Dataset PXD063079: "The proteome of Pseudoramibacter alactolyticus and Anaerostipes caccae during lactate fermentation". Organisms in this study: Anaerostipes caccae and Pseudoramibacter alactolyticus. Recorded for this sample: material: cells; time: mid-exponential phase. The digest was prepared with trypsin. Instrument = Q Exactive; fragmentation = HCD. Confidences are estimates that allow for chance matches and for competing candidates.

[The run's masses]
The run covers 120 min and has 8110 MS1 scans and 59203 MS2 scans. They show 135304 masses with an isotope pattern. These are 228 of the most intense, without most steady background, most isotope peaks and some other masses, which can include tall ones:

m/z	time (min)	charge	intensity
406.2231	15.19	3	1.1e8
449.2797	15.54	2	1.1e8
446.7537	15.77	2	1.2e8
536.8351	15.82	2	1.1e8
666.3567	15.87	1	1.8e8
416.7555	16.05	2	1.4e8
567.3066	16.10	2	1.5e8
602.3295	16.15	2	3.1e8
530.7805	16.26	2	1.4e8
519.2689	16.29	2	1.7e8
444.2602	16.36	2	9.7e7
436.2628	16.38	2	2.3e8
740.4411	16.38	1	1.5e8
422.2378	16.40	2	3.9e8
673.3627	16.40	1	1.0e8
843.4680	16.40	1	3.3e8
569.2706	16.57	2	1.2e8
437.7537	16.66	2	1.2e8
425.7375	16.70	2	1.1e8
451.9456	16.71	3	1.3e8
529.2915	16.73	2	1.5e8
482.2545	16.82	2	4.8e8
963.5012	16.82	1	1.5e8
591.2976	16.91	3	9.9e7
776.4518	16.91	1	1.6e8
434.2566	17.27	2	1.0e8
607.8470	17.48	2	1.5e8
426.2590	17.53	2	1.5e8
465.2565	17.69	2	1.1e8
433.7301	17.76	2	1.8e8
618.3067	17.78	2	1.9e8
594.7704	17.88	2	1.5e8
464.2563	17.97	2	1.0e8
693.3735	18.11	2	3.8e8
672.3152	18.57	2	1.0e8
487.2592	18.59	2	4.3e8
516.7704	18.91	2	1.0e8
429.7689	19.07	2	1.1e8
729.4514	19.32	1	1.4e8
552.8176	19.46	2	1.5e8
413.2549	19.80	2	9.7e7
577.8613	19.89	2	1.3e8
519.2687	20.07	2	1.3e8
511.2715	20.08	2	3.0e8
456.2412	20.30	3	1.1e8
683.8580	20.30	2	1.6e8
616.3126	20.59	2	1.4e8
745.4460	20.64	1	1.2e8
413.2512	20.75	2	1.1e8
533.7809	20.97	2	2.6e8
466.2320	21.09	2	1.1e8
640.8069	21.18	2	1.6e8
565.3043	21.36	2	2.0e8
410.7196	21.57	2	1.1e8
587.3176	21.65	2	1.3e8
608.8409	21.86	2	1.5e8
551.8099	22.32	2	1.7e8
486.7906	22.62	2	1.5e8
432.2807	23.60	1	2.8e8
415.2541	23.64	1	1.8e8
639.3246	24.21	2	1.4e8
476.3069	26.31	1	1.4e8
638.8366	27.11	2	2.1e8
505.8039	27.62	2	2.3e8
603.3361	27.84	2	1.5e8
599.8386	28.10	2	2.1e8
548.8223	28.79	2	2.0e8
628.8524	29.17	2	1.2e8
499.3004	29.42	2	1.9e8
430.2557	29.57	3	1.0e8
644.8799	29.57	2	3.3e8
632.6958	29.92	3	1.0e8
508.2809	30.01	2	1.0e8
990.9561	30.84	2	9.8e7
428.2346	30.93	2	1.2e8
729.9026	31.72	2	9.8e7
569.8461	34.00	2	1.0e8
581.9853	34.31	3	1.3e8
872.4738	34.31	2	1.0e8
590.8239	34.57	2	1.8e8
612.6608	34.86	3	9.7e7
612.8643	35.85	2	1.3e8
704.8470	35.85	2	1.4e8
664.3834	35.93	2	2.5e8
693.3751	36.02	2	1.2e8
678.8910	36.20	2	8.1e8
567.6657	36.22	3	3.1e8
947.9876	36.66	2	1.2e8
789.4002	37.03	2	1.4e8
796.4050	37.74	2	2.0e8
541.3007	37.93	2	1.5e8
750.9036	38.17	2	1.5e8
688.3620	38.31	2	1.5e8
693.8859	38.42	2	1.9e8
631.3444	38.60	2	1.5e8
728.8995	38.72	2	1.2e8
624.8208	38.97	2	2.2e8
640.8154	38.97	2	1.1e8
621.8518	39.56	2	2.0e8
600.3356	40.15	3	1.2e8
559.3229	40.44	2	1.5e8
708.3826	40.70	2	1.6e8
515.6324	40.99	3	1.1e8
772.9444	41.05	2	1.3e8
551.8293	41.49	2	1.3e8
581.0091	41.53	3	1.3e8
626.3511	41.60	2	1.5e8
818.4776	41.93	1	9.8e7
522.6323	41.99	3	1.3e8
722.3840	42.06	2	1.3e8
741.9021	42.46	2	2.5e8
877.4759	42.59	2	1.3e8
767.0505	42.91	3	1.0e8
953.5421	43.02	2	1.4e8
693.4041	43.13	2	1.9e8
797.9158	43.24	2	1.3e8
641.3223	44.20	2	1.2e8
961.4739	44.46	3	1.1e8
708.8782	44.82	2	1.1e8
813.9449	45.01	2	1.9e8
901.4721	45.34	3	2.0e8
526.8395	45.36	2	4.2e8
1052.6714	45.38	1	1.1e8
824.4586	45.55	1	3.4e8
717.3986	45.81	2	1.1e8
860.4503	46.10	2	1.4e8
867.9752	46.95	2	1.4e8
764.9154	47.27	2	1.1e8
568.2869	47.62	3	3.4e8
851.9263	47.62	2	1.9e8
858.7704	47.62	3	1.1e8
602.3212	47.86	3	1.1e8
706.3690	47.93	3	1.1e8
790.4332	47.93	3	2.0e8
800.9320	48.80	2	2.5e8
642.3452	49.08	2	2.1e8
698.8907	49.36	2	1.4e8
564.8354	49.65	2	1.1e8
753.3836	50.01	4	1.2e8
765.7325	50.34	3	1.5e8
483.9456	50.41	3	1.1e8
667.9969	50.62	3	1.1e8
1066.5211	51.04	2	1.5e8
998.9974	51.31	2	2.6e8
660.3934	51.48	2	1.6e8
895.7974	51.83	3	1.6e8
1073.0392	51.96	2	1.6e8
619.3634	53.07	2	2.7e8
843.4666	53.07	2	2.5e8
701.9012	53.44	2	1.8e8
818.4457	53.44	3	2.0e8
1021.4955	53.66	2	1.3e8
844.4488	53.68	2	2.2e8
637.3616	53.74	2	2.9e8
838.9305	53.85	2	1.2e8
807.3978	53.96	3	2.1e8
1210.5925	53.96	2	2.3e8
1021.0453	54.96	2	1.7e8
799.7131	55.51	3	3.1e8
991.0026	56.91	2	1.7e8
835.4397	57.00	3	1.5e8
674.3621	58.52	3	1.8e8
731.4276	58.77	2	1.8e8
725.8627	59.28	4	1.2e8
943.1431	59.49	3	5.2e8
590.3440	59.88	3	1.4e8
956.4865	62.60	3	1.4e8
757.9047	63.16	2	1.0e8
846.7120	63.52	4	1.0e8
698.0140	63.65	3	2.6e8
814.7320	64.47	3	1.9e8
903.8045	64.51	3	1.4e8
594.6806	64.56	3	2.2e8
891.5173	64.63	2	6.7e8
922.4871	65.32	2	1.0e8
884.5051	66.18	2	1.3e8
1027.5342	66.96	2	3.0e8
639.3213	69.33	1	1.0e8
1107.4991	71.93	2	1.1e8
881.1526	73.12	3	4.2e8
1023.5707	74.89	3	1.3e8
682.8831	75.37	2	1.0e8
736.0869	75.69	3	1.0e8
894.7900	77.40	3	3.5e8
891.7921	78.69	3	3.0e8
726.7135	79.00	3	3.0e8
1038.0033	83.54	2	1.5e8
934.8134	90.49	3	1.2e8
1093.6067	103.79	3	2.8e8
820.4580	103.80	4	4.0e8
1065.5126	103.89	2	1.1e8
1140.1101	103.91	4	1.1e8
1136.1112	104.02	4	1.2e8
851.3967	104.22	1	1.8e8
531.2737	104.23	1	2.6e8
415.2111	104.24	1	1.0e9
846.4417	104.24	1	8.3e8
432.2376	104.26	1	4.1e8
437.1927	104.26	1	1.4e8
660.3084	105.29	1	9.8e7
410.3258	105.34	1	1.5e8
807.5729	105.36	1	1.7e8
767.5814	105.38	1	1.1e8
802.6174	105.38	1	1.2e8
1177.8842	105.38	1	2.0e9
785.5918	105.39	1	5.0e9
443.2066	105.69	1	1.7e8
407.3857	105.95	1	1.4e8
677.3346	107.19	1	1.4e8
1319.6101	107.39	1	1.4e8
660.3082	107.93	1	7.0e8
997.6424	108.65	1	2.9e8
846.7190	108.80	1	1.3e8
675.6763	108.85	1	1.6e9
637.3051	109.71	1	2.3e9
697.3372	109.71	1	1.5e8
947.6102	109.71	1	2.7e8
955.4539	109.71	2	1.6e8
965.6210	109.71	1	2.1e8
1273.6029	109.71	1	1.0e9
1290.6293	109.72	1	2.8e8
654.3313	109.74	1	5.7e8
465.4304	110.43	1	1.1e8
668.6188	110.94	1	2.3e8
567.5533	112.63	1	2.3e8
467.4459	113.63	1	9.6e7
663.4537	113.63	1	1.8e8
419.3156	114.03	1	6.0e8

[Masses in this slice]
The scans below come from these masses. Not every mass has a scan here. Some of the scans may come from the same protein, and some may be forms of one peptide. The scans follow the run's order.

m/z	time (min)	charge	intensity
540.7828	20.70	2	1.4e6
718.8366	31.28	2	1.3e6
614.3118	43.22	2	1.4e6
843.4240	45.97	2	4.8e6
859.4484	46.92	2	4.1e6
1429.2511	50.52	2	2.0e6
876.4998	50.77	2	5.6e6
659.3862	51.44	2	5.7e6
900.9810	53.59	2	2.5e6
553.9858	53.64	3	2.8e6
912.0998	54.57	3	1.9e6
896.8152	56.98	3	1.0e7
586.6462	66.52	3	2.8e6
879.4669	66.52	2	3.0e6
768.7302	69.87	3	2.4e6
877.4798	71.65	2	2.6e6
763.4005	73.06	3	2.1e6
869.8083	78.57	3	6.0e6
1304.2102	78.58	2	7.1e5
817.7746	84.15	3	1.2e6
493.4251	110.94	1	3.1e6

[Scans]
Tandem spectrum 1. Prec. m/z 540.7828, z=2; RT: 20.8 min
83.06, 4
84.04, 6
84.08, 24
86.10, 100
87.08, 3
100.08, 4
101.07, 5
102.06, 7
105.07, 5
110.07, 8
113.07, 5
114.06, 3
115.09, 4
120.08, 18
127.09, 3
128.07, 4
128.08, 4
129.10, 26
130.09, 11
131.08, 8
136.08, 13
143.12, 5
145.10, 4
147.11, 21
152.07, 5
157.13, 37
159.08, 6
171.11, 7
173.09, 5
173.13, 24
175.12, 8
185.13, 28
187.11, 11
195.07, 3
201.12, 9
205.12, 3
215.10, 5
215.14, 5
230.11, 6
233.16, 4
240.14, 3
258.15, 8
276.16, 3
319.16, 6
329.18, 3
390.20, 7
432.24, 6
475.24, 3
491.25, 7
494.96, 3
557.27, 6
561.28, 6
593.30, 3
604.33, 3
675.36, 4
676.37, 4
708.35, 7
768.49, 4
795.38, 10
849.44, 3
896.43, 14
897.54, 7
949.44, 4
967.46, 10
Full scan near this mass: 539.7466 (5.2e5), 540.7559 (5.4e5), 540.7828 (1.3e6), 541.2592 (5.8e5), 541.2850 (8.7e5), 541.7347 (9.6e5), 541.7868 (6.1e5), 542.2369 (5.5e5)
Peak annotations:
y1 +K 147.11
y2 +E 276.16
y4 +GV 432.24
y5 +E 561.28
y6 +F 708.35
y7 +S 795.38
y8 +T 896.43
y9 +A 967.46
b2 +IA 185.13
y1-H2O 129.10
y1-NH3 130.09
y2-H2O 258.15
y9-H2O 949.44
y9-H2O 2+ 475.24
a2 157.13
AT-CO internal 145.10
AT internal 173.09
E-H2O immonium 84.04
K-NH3 immonium 84.08
L/I immonium 86.10
E immonium 102.06
F immonium 120.08
Hits: {"IATSFEGVEK": "very strong"}
Source protein: Ribonuclease Y (rny, E6MGR0)

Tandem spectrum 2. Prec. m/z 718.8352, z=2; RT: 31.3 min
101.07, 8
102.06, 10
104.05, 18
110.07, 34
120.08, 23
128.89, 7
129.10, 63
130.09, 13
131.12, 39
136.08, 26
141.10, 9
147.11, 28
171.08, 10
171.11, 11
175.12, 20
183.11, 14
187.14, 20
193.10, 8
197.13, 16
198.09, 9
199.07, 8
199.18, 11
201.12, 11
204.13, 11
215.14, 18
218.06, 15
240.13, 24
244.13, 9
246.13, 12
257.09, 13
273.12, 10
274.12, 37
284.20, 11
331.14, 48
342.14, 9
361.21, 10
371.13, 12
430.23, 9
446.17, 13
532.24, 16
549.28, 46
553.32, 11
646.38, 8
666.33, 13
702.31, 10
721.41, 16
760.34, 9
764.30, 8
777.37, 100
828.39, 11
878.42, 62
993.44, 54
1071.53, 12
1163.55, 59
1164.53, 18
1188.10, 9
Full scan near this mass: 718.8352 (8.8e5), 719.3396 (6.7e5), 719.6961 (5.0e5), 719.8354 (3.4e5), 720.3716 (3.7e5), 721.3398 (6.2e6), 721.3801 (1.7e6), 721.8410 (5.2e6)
Peak annotations:
y1 +R 175.12
y4 +PYN 549.28
y6 +PM 777.37
y7 +T 878.42
y8 +D 993.44
y10 +GL 1163.55
b2 +LC(cam) 274.12
b3 +G 331.14
y6-NH3 760.34
a2 246.13
GL internal 171.11
C(cam)G internal 218.06
C(cam)GLD internal 446.17
M immonium 104.05
Y immonium 136.08
Hits: {"LC(cam)GLDTPMPYNR": "very strong"}
Source protein: Transketolase, C-terminal domain protein (HMP0721_0061, E6MDH9)

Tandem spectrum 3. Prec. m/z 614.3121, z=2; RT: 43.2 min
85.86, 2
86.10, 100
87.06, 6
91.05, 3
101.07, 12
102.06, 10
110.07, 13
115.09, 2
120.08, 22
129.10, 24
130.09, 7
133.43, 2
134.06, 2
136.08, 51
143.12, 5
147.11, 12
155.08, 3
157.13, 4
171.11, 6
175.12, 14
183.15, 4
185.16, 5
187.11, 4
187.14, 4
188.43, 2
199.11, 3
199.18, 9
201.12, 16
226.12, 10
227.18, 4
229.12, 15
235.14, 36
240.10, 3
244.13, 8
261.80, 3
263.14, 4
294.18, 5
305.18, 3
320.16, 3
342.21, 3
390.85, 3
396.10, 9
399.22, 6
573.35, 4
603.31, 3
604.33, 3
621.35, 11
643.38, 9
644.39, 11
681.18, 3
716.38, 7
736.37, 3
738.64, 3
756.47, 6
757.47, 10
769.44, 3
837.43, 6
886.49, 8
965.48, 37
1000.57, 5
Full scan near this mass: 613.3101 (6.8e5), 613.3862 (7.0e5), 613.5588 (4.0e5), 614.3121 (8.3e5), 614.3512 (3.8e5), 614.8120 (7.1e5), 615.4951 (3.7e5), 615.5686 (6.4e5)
Peak annotations:
y1 +R 175.12
y4 +WFI 621.35
y5 +D 736.37
y6 +T 837.43
y8 +GA 965.48
b2 +YV 263.14
b3 +G 320.16
y4-NH3 604.33
a2 235.14
L/I immonium 86.10
F immonium 120.08
Y immonium 136.08
Hits: {"YVGATDWFIR": "very strong"}
Source protein: Cell division protein FtsX (HMP0721_2293, E6MJV8)

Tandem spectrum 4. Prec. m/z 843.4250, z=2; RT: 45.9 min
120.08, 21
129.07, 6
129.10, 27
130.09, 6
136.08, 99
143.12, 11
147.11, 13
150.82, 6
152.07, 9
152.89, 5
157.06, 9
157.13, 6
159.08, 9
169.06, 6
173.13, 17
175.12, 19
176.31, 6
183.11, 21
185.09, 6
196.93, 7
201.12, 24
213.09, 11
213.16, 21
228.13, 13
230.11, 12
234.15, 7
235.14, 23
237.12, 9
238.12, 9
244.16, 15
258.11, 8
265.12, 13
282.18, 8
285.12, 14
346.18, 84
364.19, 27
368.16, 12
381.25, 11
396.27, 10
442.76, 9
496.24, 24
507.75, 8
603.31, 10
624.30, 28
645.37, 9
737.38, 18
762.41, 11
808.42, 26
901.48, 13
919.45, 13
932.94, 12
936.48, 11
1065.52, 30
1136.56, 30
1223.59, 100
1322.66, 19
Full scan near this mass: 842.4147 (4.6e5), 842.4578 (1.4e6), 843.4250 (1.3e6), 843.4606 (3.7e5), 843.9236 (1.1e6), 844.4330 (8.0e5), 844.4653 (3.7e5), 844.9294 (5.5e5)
Peak annotations:
y1 +K 147.11
y2 +S 234.15
y4 +DF 496.24
y5 +Q 624.30
y6 +L 737.38
y7 +A 808.42
y8 +Q 936.48
y9 +E 1065.52
y10 +A 1136.56
y11 +S 1223.59
y12 +V 1322.66
b2 +VT 201.12
b3 +Y 364.19
y1-H2O 129.10
y1-NH3 130.09
y8-NH3 919.45
b2-H2O 183.11
b3-H2O 346.18
b6-H2O 603.31
a2 173.13
SA internal 159.08
EQ-CO internal 230.11
TY-CO internal 237.12
EQ internal 258.11
TY internal 265.12
F immonium 120.08
Y immonium 136.08
Hits: {"VTYVSAEQALQDFSK": "very strong"}
Source protein: Cell division protein FtsX (HMP0721_2293, E6MJV8)

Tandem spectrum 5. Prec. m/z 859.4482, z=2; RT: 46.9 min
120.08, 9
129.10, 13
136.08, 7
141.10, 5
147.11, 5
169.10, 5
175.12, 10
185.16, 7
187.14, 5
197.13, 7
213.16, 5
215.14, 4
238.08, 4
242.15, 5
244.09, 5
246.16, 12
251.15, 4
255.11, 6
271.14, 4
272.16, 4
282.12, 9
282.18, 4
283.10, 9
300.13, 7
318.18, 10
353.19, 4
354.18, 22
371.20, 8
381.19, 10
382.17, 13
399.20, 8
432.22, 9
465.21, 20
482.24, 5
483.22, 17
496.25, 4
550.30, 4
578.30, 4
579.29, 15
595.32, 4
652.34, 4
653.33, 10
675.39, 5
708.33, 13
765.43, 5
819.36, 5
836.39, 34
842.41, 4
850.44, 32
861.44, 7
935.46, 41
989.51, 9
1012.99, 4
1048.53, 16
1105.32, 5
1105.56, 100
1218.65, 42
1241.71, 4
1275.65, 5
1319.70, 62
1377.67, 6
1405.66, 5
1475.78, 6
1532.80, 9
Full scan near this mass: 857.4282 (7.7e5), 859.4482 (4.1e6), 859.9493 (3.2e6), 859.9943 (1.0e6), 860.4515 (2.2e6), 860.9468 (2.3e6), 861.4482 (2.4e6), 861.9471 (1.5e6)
Peak annotations:
y1 +R 175.12
y2 +A 246.16
y4 +GE 432.22
y5 +F 579.29
y6 +E 708.33
y7 +Q 836.39
y8 +V 935.46
y9 +L 1048.53
y10 +G 1105.56
y11 +L 1218.65
y12 +T 1319.70
y14 +GV 1475.78
y15 +G 1532.80
b4 300.13
b5 +V 399.20
y7-NH3 819.36
b4-H2O 282.12
b4-NH3 283.10
b5-H2O 381.19
b5-NH3 382.17
b6-H2O 482.24
b6-NH3 483.22
b7-H2O 595.32
b8-H2O 652.34
b8-NH3 653.33
b9-H2O 765.43
a5 371.20
precursor-H2O 2+ 850.44
LV-CO internal 185.16
TL-CO internal 187.14
TL-H2O internal 197.13
LV internal 213.16
TL internal 215.14
GGGV internal 271.14
TLG internal 272.16
F immonium 120.08
Hits: {"QGGGVTLGLVQEFGEAR": "very strong"}
Source protein: Transketolase, C-terminal domain protein (HMP0721_0061, E6MDH9)

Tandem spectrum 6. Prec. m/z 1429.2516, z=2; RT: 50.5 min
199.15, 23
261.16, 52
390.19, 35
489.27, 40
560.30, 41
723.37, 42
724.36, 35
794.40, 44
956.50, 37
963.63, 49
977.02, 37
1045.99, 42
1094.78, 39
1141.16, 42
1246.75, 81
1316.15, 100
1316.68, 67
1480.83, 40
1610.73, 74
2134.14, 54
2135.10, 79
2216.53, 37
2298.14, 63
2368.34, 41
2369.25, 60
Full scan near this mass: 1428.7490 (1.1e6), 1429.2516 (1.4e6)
Peak annotations: no ion series assigned
Hits: no reliable match

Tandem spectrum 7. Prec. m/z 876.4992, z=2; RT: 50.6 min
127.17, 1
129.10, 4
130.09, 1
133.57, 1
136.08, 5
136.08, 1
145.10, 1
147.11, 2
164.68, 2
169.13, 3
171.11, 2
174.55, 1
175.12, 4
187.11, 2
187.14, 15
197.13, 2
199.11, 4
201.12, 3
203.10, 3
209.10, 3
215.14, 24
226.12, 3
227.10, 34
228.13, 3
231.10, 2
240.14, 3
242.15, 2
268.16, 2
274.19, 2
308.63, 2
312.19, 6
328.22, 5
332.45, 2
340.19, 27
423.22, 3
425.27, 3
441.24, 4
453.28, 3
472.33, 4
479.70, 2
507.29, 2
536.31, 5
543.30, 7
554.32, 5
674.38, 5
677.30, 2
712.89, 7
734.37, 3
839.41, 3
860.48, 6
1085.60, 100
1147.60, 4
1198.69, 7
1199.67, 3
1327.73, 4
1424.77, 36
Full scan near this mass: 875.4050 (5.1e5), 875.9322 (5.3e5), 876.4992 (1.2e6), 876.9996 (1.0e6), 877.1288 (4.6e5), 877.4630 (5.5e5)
Peak annotations:
y1 +R 175.12
y2 +V 274.19
y4 +VV 472.33
y6 +SD 674.38
y8 +SV 860.48
y10 +PQ 1085.60
y10 2+ 543.30
y11 +I 1198.69
y12 +E 1327.73
y13 +P 1424.77
y13 2+ 712.89
b2 +TI 215.14
b3 +L 328.22
b4 +P 425.27
b5 +E 554.32
b2-H2O 197.13
b5-H2O 536.31
a2 187.14
SV internal 187.11
PE-CO internal 199.11
PQ internal 226.12
PE internal 227.10
LPE internal 340.19
Hits: {"TILPEIPQSVSDVVVR": "very strong"}
Source protein: non-specific serine/threonine protein kinase (HMP0721_2079, E6MJ94)

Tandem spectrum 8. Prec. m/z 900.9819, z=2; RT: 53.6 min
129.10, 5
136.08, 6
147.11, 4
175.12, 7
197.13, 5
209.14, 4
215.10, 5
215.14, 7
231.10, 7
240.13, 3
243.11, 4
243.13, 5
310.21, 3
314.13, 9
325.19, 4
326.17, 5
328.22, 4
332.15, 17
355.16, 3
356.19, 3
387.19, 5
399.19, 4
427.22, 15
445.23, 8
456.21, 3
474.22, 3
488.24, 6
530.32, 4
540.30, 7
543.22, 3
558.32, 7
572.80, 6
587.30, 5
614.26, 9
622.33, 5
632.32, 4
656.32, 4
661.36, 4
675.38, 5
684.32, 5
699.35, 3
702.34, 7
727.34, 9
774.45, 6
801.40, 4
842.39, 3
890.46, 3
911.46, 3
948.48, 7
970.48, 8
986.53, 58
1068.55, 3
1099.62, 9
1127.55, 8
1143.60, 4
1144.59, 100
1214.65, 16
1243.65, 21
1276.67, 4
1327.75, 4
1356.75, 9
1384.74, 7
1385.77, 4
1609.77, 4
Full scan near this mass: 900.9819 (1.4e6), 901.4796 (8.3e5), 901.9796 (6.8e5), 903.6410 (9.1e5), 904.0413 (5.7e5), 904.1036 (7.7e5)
Peak annotations:
y1 +K 147.11
y6 675.38
y7 +V 774.45
y9 +PD 986.53
y10 +I 1099.62
y11 +D 1214.65
y12 +L 1327.75
y13 +G 1384.74
b2 +VD 215.10
b5 +TTG 474.22
b6 +L 587.30
b7 +D 702.34
y1-H2O 129.10
b4-H2O 399.19
b5-H2O 456.21
b7-H2O 684.32
DIP internal 326.17
TGLD internal 387.19
PDVC(cam)A internal 543.22
PDVC(cam)AA internal 614.26
Hits: {"VDTTGLDIPDVC(cam)AAILK": "strong"}
Source protein: Cytidylate kinase (cmk, E6MGB4)

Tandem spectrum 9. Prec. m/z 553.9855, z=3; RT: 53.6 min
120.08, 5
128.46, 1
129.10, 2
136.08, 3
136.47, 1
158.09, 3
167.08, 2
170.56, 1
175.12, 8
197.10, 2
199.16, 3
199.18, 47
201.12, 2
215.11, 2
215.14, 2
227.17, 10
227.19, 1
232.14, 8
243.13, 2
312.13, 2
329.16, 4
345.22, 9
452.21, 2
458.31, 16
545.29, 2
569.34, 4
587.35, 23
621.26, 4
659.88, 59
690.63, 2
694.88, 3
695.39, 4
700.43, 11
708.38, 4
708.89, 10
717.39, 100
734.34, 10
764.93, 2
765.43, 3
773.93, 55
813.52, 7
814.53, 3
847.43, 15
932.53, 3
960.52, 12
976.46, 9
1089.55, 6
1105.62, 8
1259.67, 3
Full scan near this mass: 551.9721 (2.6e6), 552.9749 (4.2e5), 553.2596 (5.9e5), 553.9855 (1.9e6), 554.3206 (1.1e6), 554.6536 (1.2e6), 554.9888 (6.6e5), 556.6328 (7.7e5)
Peak annotations:
y1 +R 175.12
y2 +G 232.14
y3 +I 345.22
y4 +L 458.31
y5 +E 587.35
y6 +I 700.43
y7 +I 813.52
y9 +YE 1105.62
y11 2+ +GR 659.88
y12 2+ +N(deam) 717.39
y13 2+ +L 773.93
b2 +IL 227.17
b7 847.43
b8 +I 960.52
y1-NH3 158.09
y2-NH3 215.11
y5-H2O 569.34
y12-H2O 2+ 708.38
y13-H2O 2+ 764.93
a2 199.18
EI-CO internal 215.14
EI internal 243.13
N(deam)GR internal 329.16
Y immonium 136.08
y13-H2O 2+ 13C 765.43
Hits: {"ILN(deam)GRYEIIELIGR": "very strong"}
Source protein: non-specific serine/threonine protein kinase (HMP0721_2079, E6MJ94)

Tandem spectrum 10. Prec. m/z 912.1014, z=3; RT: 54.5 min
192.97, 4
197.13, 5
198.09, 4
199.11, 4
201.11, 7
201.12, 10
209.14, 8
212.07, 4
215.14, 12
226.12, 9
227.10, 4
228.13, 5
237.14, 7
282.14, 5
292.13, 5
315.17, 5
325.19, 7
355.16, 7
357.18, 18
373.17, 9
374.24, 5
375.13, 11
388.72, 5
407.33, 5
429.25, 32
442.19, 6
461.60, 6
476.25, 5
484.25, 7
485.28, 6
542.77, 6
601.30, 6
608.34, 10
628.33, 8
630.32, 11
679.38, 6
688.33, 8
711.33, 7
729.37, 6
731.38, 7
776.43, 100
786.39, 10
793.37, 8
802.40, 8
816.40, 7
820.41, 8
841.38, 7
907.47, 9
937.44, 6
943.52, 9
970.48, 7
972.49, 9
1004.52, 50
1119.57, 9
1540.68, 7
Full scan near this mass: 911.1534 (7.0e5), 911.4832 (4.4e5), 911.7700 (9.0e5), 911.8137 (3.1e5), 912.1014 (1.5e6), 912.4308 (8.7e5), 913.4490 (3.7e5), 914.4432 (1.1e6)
Peak annotations:
y3 +NLK 374.24
y5 +SF 608.34
y6 +A 679.38
y7 +P 776.43
y7 2+ 388.72
y8 +M 907.47
y9 +P 1004.52
b2 +SL 201.12
b4 +GD 373.17
b8 793.37
b4-H2O 355.16
Hits: {"SLGDYSGLLSGYNSSNNPMPASFNLK as its M+1 isotope": "strong"}
Source protein: Cell division protein FtsX (HMP0721_2293, E6MJV8)

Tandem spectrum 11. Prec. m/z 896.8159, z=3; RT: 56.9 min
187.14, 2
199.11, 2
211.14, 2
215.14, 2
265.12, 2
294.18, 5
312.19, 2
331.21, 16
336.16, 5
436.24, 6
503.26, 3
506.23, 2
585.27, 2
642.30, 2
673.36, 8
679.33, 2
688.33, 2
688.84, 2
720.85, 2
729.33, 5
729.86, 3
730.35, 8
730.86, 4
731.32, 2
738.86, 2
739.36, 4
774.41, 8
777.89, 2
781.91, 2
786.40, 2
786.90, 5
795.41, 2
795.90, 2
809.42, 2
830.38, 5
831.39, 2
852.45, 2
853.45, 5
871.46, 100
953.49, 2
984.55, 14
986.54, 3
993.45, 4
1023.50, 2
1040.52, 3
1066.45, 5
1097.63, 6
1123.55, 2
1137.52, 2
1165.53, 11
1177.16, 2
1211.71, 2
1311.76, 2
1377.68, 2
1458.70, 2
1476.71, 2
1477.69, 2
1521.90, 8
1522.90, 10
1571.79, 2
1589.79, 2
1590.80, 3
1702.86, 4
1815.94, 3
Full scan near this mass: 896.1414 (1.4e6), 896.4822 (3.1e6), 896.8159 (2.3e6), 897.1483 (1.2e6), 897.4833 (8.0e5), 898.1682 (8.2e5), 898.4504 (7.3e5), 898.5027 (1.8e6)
Peak annotations:
y3 +GVR 331.21
y5 +GD 503.26
y7 +GL 673.36
y8 +T 774.41
y9 +P 871.46
y9 2+ 436.24
y10 +I 984.55
y11 +L 1097.63
y13 +TL 1311.76
y15 +PL 1521.90
b3 +TAY 336.16
b10 1066.45
b11 +V 1165.53
b13 2+ +PL 688.33
b14 +T 1476.71
b14 2+ 738.86
b15 +L 1589.79
b15 2+ 795.41
b16 +L 1702.86
y9-H2O 853.45
b5-H2O 506.23
b13-H2O 2+ 679.33
b14-H2O 1458.70
b14-H2O 2+ 729.86
b14-NH3 2+ 730.35
b15-H2O 1571.79
b15-H2O 2+ 786.40
b15-NH3 2+ 786.90
a11 1137.52
LT-CO internal 187.14
PT internal 199.11
PL internal 211.14
LT internal 215.14
YT internal 265.12
PLT-H2O internal 294.18
PLT internal 312.19
b14 2+ 13C 739.36
y15 13C 1522.90
b15 13C 1590.80
Hits: {"TAYTSGGQYHVPLTLLIPTGLGDGVR as its M+2 isotope": "strong"}
Source protein: Transketolase, C-terminal domain protein (HMP0721_0061, E6MDH9)

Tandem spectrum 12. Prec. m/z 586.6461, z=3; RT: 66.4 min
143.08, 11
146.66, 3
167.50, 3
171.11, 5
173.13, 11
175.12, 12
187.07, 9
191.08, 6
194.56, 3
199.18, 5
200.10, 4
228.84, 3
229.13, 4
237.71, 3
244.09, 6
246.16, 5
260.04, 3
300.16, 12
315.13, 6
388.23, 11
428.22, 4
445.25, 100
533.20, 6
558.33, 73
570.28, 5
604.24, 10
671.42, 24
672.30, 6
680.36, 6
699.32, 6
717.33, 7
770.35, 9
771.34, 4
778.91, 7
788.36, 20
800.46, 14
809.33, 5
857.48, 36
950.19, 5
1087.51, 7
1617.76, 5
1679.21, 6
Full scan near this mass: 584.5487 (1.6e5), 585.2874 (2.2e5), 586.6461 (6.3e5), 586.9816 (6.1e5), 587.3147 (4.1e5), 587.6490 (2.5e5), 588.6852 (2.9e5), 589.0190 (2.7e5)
Peak annotations:
y1 +R 175.12
y2 +A 246.16
y4 +AA 388.23
y5 +G 445.25
y6 +I 558.33
y7 +I 671.42
y8 +E 800.46
y9 +G 857.48
b5 533.20
b6 +A 604.24
b7 +L 717.33
b8 +A 788.36
b11 +LGE 1087.51
y2-NH3 229.13
b8-H2O 770.35
a2 191.08
AA internal 143.08
LG internal 171.11
GE internal 187.07
QA internal 200.10
DQ internal 244.09
LGE internal 300.16
DQA internal 315.13
Hits: {"SMDQAALALGEIIGAAAR": "very strong"}
Source protein: Transketolase, C-terminal domain protein (HMP0721_0061, E6MDH9)

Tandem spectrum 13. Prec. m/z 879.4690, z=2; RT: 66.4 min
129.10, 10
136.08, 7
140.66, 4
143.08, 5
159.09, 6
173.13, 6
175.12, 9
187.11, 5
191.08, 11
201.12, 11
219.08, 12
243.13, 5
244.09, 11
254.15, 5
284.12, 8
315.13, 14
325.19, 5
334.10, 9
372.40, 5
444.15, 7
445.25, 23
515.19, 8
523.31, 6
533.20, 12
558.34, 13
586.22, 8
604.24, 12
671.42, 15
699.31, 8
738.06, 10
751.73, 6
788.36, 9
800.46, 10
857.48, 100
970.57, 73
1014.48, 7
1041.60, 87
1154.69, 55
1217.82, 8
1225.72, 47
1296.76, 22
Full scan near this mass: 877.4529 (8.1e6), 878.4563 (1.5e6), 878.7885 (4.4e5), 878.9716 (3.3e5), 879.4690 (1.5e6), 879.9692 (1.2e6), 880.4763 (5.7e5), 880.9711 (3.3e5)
Same neutral mass as scan 12, in a different charge state and at about the same time. The peaks in common include scan 12's b6, b8, y1, y5, y6, y7, y8 and y9.
Peak annotations:
y1 +R 175.12
y5 445.25
y6 +I 558.34
y7 +I 671.42
y8 +E 800.46
y9 +G 857.48
y10 +L 970.57
y11 +A 1041.60
y12 +L 1154.69
y13 +A 1225.72
y14 +A 1296.76
b2 +SM 219.08
b3 +D 334.10
b5 +QA 533.20
b6 +A 604.24
b8 +LA 788.36
b4-H2O 444.15
b5-H2O 515.19
b6-H2O 586.22
b7-H2O 699.31
a2 191.08
AA internal 143.08
EI internal 243.13
DQ internal 244.09
DQA internal 315.13
Hits: {"SMDQAALALGEIIGAAAR": "very strong"}
Source protein: Transketolase, C-terminal domain protein (HMP0721_0061, E6MDH9)

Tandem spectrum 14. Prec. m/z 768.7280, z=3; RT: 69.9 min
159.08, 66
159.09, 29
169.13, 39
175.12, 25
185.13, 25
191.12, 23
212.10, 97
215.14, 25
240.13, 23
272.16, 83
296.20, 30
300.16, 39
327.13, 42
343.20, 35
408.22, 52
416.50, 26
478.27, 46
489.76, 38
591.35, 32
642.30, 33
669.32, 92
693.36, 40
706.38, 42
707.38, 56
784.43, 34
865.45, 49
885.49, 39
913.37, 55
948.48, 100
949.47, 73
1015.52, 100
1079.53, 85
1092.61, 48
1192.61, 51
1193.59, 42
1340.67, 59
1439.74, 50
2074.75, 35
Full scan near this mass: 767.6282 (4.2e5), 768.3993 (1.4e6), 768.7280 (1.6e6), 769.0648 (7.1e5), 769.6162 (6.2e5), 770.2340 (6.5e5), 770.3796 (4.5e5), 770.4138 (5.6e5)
Peak annotations: no ion series assigned
Hits: not identified

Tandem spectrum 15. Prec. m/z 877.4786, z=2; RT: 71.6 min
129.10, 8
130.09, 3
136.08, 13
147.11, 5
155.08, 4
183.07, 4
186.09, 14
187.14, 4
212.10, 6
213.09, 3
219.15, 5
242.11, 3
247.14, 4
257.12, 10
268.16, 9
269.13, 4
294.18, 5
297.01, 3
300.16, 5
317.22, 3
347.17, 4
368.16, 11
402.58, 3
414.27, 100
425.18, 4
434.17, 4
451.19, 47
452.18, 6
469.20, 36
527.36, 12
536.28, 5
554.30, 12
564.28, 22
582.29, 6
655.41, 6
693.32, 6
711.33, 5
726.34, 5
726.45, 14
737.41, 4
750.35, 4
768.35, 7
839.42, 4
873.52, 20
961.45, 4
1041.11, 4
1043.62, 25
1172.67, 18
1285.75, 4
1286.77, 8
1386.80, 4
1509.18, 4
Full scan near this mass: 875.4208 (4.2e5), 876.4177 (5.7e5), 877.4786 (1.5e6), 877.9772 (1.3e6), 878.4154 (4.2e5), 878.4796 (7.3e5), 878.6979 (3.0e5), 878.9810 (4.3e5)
Peak annotations:
y1 +K 147.11
y3 +GL 317.22
y4 +P 414.27
y5 +I 527.36
y6 +Q 655.41
y7 +A 726.45
y8 +F 873.52
y10 +GL 1043.62
y11 +E 1172.67
y12 +L 1285.75
y13 +T 1386.80
b2 +(pyro)-QA 183.07
b4 +GQ 368.16
b5 +T 469.20
b6 +L 582.29
b7 +E 711.33
b8 +G 768.35
y1-H2O 129.10
y1-NH3 130.09
b5-H2O 451.19
b6-H2O 564.28
b7-H2O 693.32
b8-H2O 750.35
a2 155.08
a3 212.10
GQ internal 186.09
AGQ internal 257.12
IPG internal 268.16
LEG internal 300.16
FAQ internal 347.17
Hits: {"(pyro)-QAGQTLEGLFAQIPGLK": "very strong"}
Source protein: Transketolase, C-terminal domain protein (HMP0721_0061, E6MDH9)

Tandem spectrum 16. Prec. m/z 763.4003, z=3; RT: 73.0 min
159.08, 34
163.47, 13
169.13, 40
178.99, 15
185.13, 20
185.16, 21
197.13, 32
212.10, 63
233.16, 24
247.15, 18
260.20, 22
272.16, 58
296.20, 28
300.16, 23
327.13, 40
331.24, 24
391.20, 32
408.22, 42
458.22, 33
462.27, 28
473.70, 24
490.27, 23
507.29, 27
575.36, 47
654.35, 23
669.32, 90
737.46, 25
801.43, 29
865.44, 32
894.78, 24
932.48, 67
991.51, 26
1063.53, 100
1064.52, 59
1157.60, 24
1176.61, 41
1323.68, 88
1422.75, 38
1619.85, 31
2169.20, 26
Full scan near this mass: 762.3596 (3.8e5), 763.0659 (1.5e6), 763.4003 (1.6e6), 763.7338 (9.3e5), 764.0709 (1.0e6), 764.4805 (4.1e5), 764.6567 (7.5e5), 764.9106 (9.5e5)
Peak annotations:
y2 +LK 260.20
y3 +A 331.24
y4 +M 462.27
y5 +L 575.36
y8 +NQD 932.48
y9 +M 1063.53
y10 +L 1176.61
y11 +F 1323.68
y12 +V 1422.75
b2 +SA 159.08
b3 +I 272.16
b5 +AD 458.22
b7 +PN 669.32
b9 +PV 865.44
y7-NH3 801.43
PV-CO internal 169.13
AI internal 185.13
PV internal 197.13
PN internal 212.10
VF internal 247.15
PVV internal 296.20
IAD internal 300.16
DPN internal 327.13
PNPV internal 408.22
PNPVV internal 507.29
Hits: {"SAIADPNPVVFLMNQDLMALK as its M+1 isotope": "very strong"}
Source protein: Transketolase, C-terminal domain protein (HMP0721_0061, E6MDH9)

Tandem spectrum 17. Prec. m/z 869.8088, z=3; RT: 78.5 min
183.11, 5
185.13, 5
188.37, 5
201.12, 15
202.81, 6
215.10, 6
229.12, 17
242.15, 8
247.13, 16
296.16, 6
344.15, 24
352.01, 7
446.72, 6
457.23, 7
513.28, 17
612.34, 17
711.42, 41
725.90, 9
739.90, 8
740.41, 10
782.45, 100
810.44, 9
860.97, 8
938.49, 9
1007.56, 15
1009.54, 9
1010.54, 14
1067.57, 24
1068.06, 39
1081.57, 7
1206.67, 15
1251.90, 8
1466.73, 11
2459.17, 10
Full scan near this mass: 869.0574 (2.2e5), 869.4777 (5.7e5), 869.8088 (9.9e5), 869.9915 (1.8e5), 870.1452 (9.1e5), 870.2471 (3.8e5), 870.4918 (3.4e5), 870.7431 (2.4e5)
Peak annotations:
y2 +DL 247.13
b4 513.28
b5 +V 612.34
b6 +V 711.42
b7 +A 782.45
b9 +PQ 1007.56
b13 2+ 739.90
b19 2+ 1067.57
y2-H2O 229.12
AI internal 185.13
DV internal 215.10
LQ internal 242.15
EDV internal 344.15
EDVL internal 457.23
b19 2+ 13C 1068.06
Hits: {"RLQDVVAPQKEDVLQAIDDLLDL as its M+1 isotope": "weak", "RLQDVVAPQKEDVLQ(deam)AIDDLLDL": "very weak"}
Source protein: Transketolase, C-terminal domain protein (HMP0721_0061, E6MDH9)

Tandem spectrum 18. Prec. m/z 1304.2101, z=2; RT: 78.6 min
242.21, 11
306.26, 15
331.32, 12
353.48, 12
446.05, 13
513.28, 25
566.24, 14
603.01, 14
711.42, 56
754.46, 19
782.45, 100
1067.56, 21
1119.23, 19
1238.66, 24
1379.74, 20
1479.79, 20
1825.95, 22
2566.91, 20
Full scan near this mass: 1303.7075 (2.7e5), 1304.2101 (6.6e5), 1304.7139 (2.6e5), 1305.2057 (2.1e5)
Peak annotations:
b4 513.28
b6 +VV 711.42
b7 +A 782.45
b12 1379.74
b19 2+ 1067.56
a7 754.46
Hits: {"RLQDVVAPQKEDVLQAIDDLLDL as its M+1 isotope": "weak"}
Source protein: Transketolase, C-terminal domain protein (HMP0721_0061, E6MDH9), if the peptide is right

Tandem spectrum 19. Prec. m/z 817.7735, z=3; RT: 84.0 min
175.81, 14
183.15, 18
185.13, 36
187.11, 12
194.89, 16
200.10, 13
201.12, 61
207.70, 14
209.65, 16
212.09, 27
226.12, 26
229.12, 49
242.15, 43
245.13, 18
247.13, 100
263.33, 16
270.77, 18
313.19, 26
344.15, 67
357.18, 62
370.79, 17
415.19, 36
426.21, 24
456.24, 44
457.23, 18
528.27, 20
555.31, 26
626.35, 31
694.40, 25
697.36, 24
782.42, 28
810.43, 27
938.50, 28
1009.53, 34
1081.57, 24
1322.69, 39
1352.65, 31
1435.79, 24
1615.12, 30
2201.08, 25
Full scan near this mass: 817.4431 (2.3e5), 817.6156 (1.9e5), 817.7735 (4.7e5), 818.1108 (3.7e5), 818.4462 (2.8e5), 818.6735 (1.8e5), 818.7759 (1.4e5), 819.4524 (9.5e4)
Peak annotations:
y2 +DL 247.13
b2 +LQ 242.15
b3 +D 357.18
b4 +V 456.24
b5 +V 555.31
b6 +A 626.35
b12 1322.69
b13 +L 1435.79
b14 2+ +Q 782.42
y2-H2O 229.12
LQA internal 313.19
EDV internal 344.15
AIDD internal 415.19
Hits: {"LQDVVAPQKEDVLQAIDDLLDL as its M+1 isotope": "strong"}
Source protein: Transketolase, C-terminal domain protein (HMP0721_0061, E6MDH9)

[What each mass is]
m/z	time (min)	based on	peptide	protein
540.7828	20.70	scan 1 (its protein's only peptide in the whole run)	IATSFEGVEK	rny (rests on one peptide)
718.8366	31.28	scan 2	LC(cam)GLDTPMPYNR	Transketolase, C-terminal domain protein (E6MDH9)
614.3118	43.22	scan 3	YVGATDWFIR	Cell division protein FtsX (E6MJV8)
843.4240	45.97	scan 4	VTYVSAEQALQDFSK	Cell division protein FtsX (E6MJV8)
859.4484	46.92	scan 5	QGGGVTLGLVQEFGEAR	Transketolase, C-terminal domain protein (E6MDH9)
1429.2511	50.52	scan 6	unassigned	-
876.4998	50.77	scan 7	TILPEIPQSVSDVVVR	non-specific serine/threonine protein kinase (E6MJ94)
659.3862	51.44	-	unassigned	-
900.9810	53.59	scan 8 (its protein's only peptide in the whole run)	VDTTGLDIPDVC(cam)AAILK	cmk (rests on one peptide)
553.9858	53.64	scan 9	ILN(deam)GRYEIIELIGR	non-specific serine/threonine protein kinase (E6MJ94)
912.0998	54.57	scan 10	SLGDYSGLLSGYNSSNNPMPASFNLK as its M+1 isotope	Cell division protein FtsX (E6MJV8)
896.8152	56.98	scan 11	TAYTSGGQYHVPLTLLIPTGLGDGVR as its M+2 isotope	Transketolase, C-terminal domain protein (E6MDH9)
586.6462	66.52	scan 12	SMDQAALALGEIIGAAAR	Transketolase, C-terminal domain protein (E6MDH9)
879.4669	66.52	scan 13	SMDQAALALGEIIGAAAR	Transketolase, C-terminal domain protein (E6MDH9)
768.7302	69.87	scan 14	unassigned	-
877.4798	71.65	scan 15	(pyro)-QAGQTLEGLFAQIPGLK	Transketolase, C-terminal domain protein (E6MDH9)
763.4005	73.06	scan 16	SAIADPNPVVFLMNQDLMALK as its M+1 isotope	Transketolase, C-terminal domain protein (E6MDH9)
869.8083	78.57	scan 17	RLQDVVAPQKEDVLQAIDDLLDL as its M+1 isotope (uncertain)	Transketolase, C-terminal domain protein (E6MDH9)
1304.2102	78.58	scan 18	RLQDVVAPQKEDVLQAIDDLLDL as its M+1 isotope (uncertain)	Transketolase, C-terminal domain protein (E6MDH9), if the peptide is right
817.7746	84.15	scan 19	LQDVVAPQKEDVLQAIDDLLDL as its M+1 isotope	Transketolase, C-terminal domain protein (E6MDH9)
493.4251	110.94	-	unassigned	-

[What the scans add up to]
- Scans 2, 5, 11, 12, 13, 15, 16, 17 and 19: 8 peptides of Transketolase, C-terminal domain protein (HMP0721_0061, E6MDH9). These scans cover residues 35-51, 82-142, 158-178 and 289-323 of its 323 residues. Scan 18 may belong here too.
- Scans 3, 4 and 10: 3 peptides of Cell division protein FtsX (HMP0721_2293, E6MJV8). These scans cover residues 101-141 and 222-231 of its 306 residues.
- Scans 7 and 9: 2 peptides of non-specific serine/threonine protein kinase (HMP0721_2079, E6MJ94). These scans cover residues 5-18 and 231-246 of its 571 residues.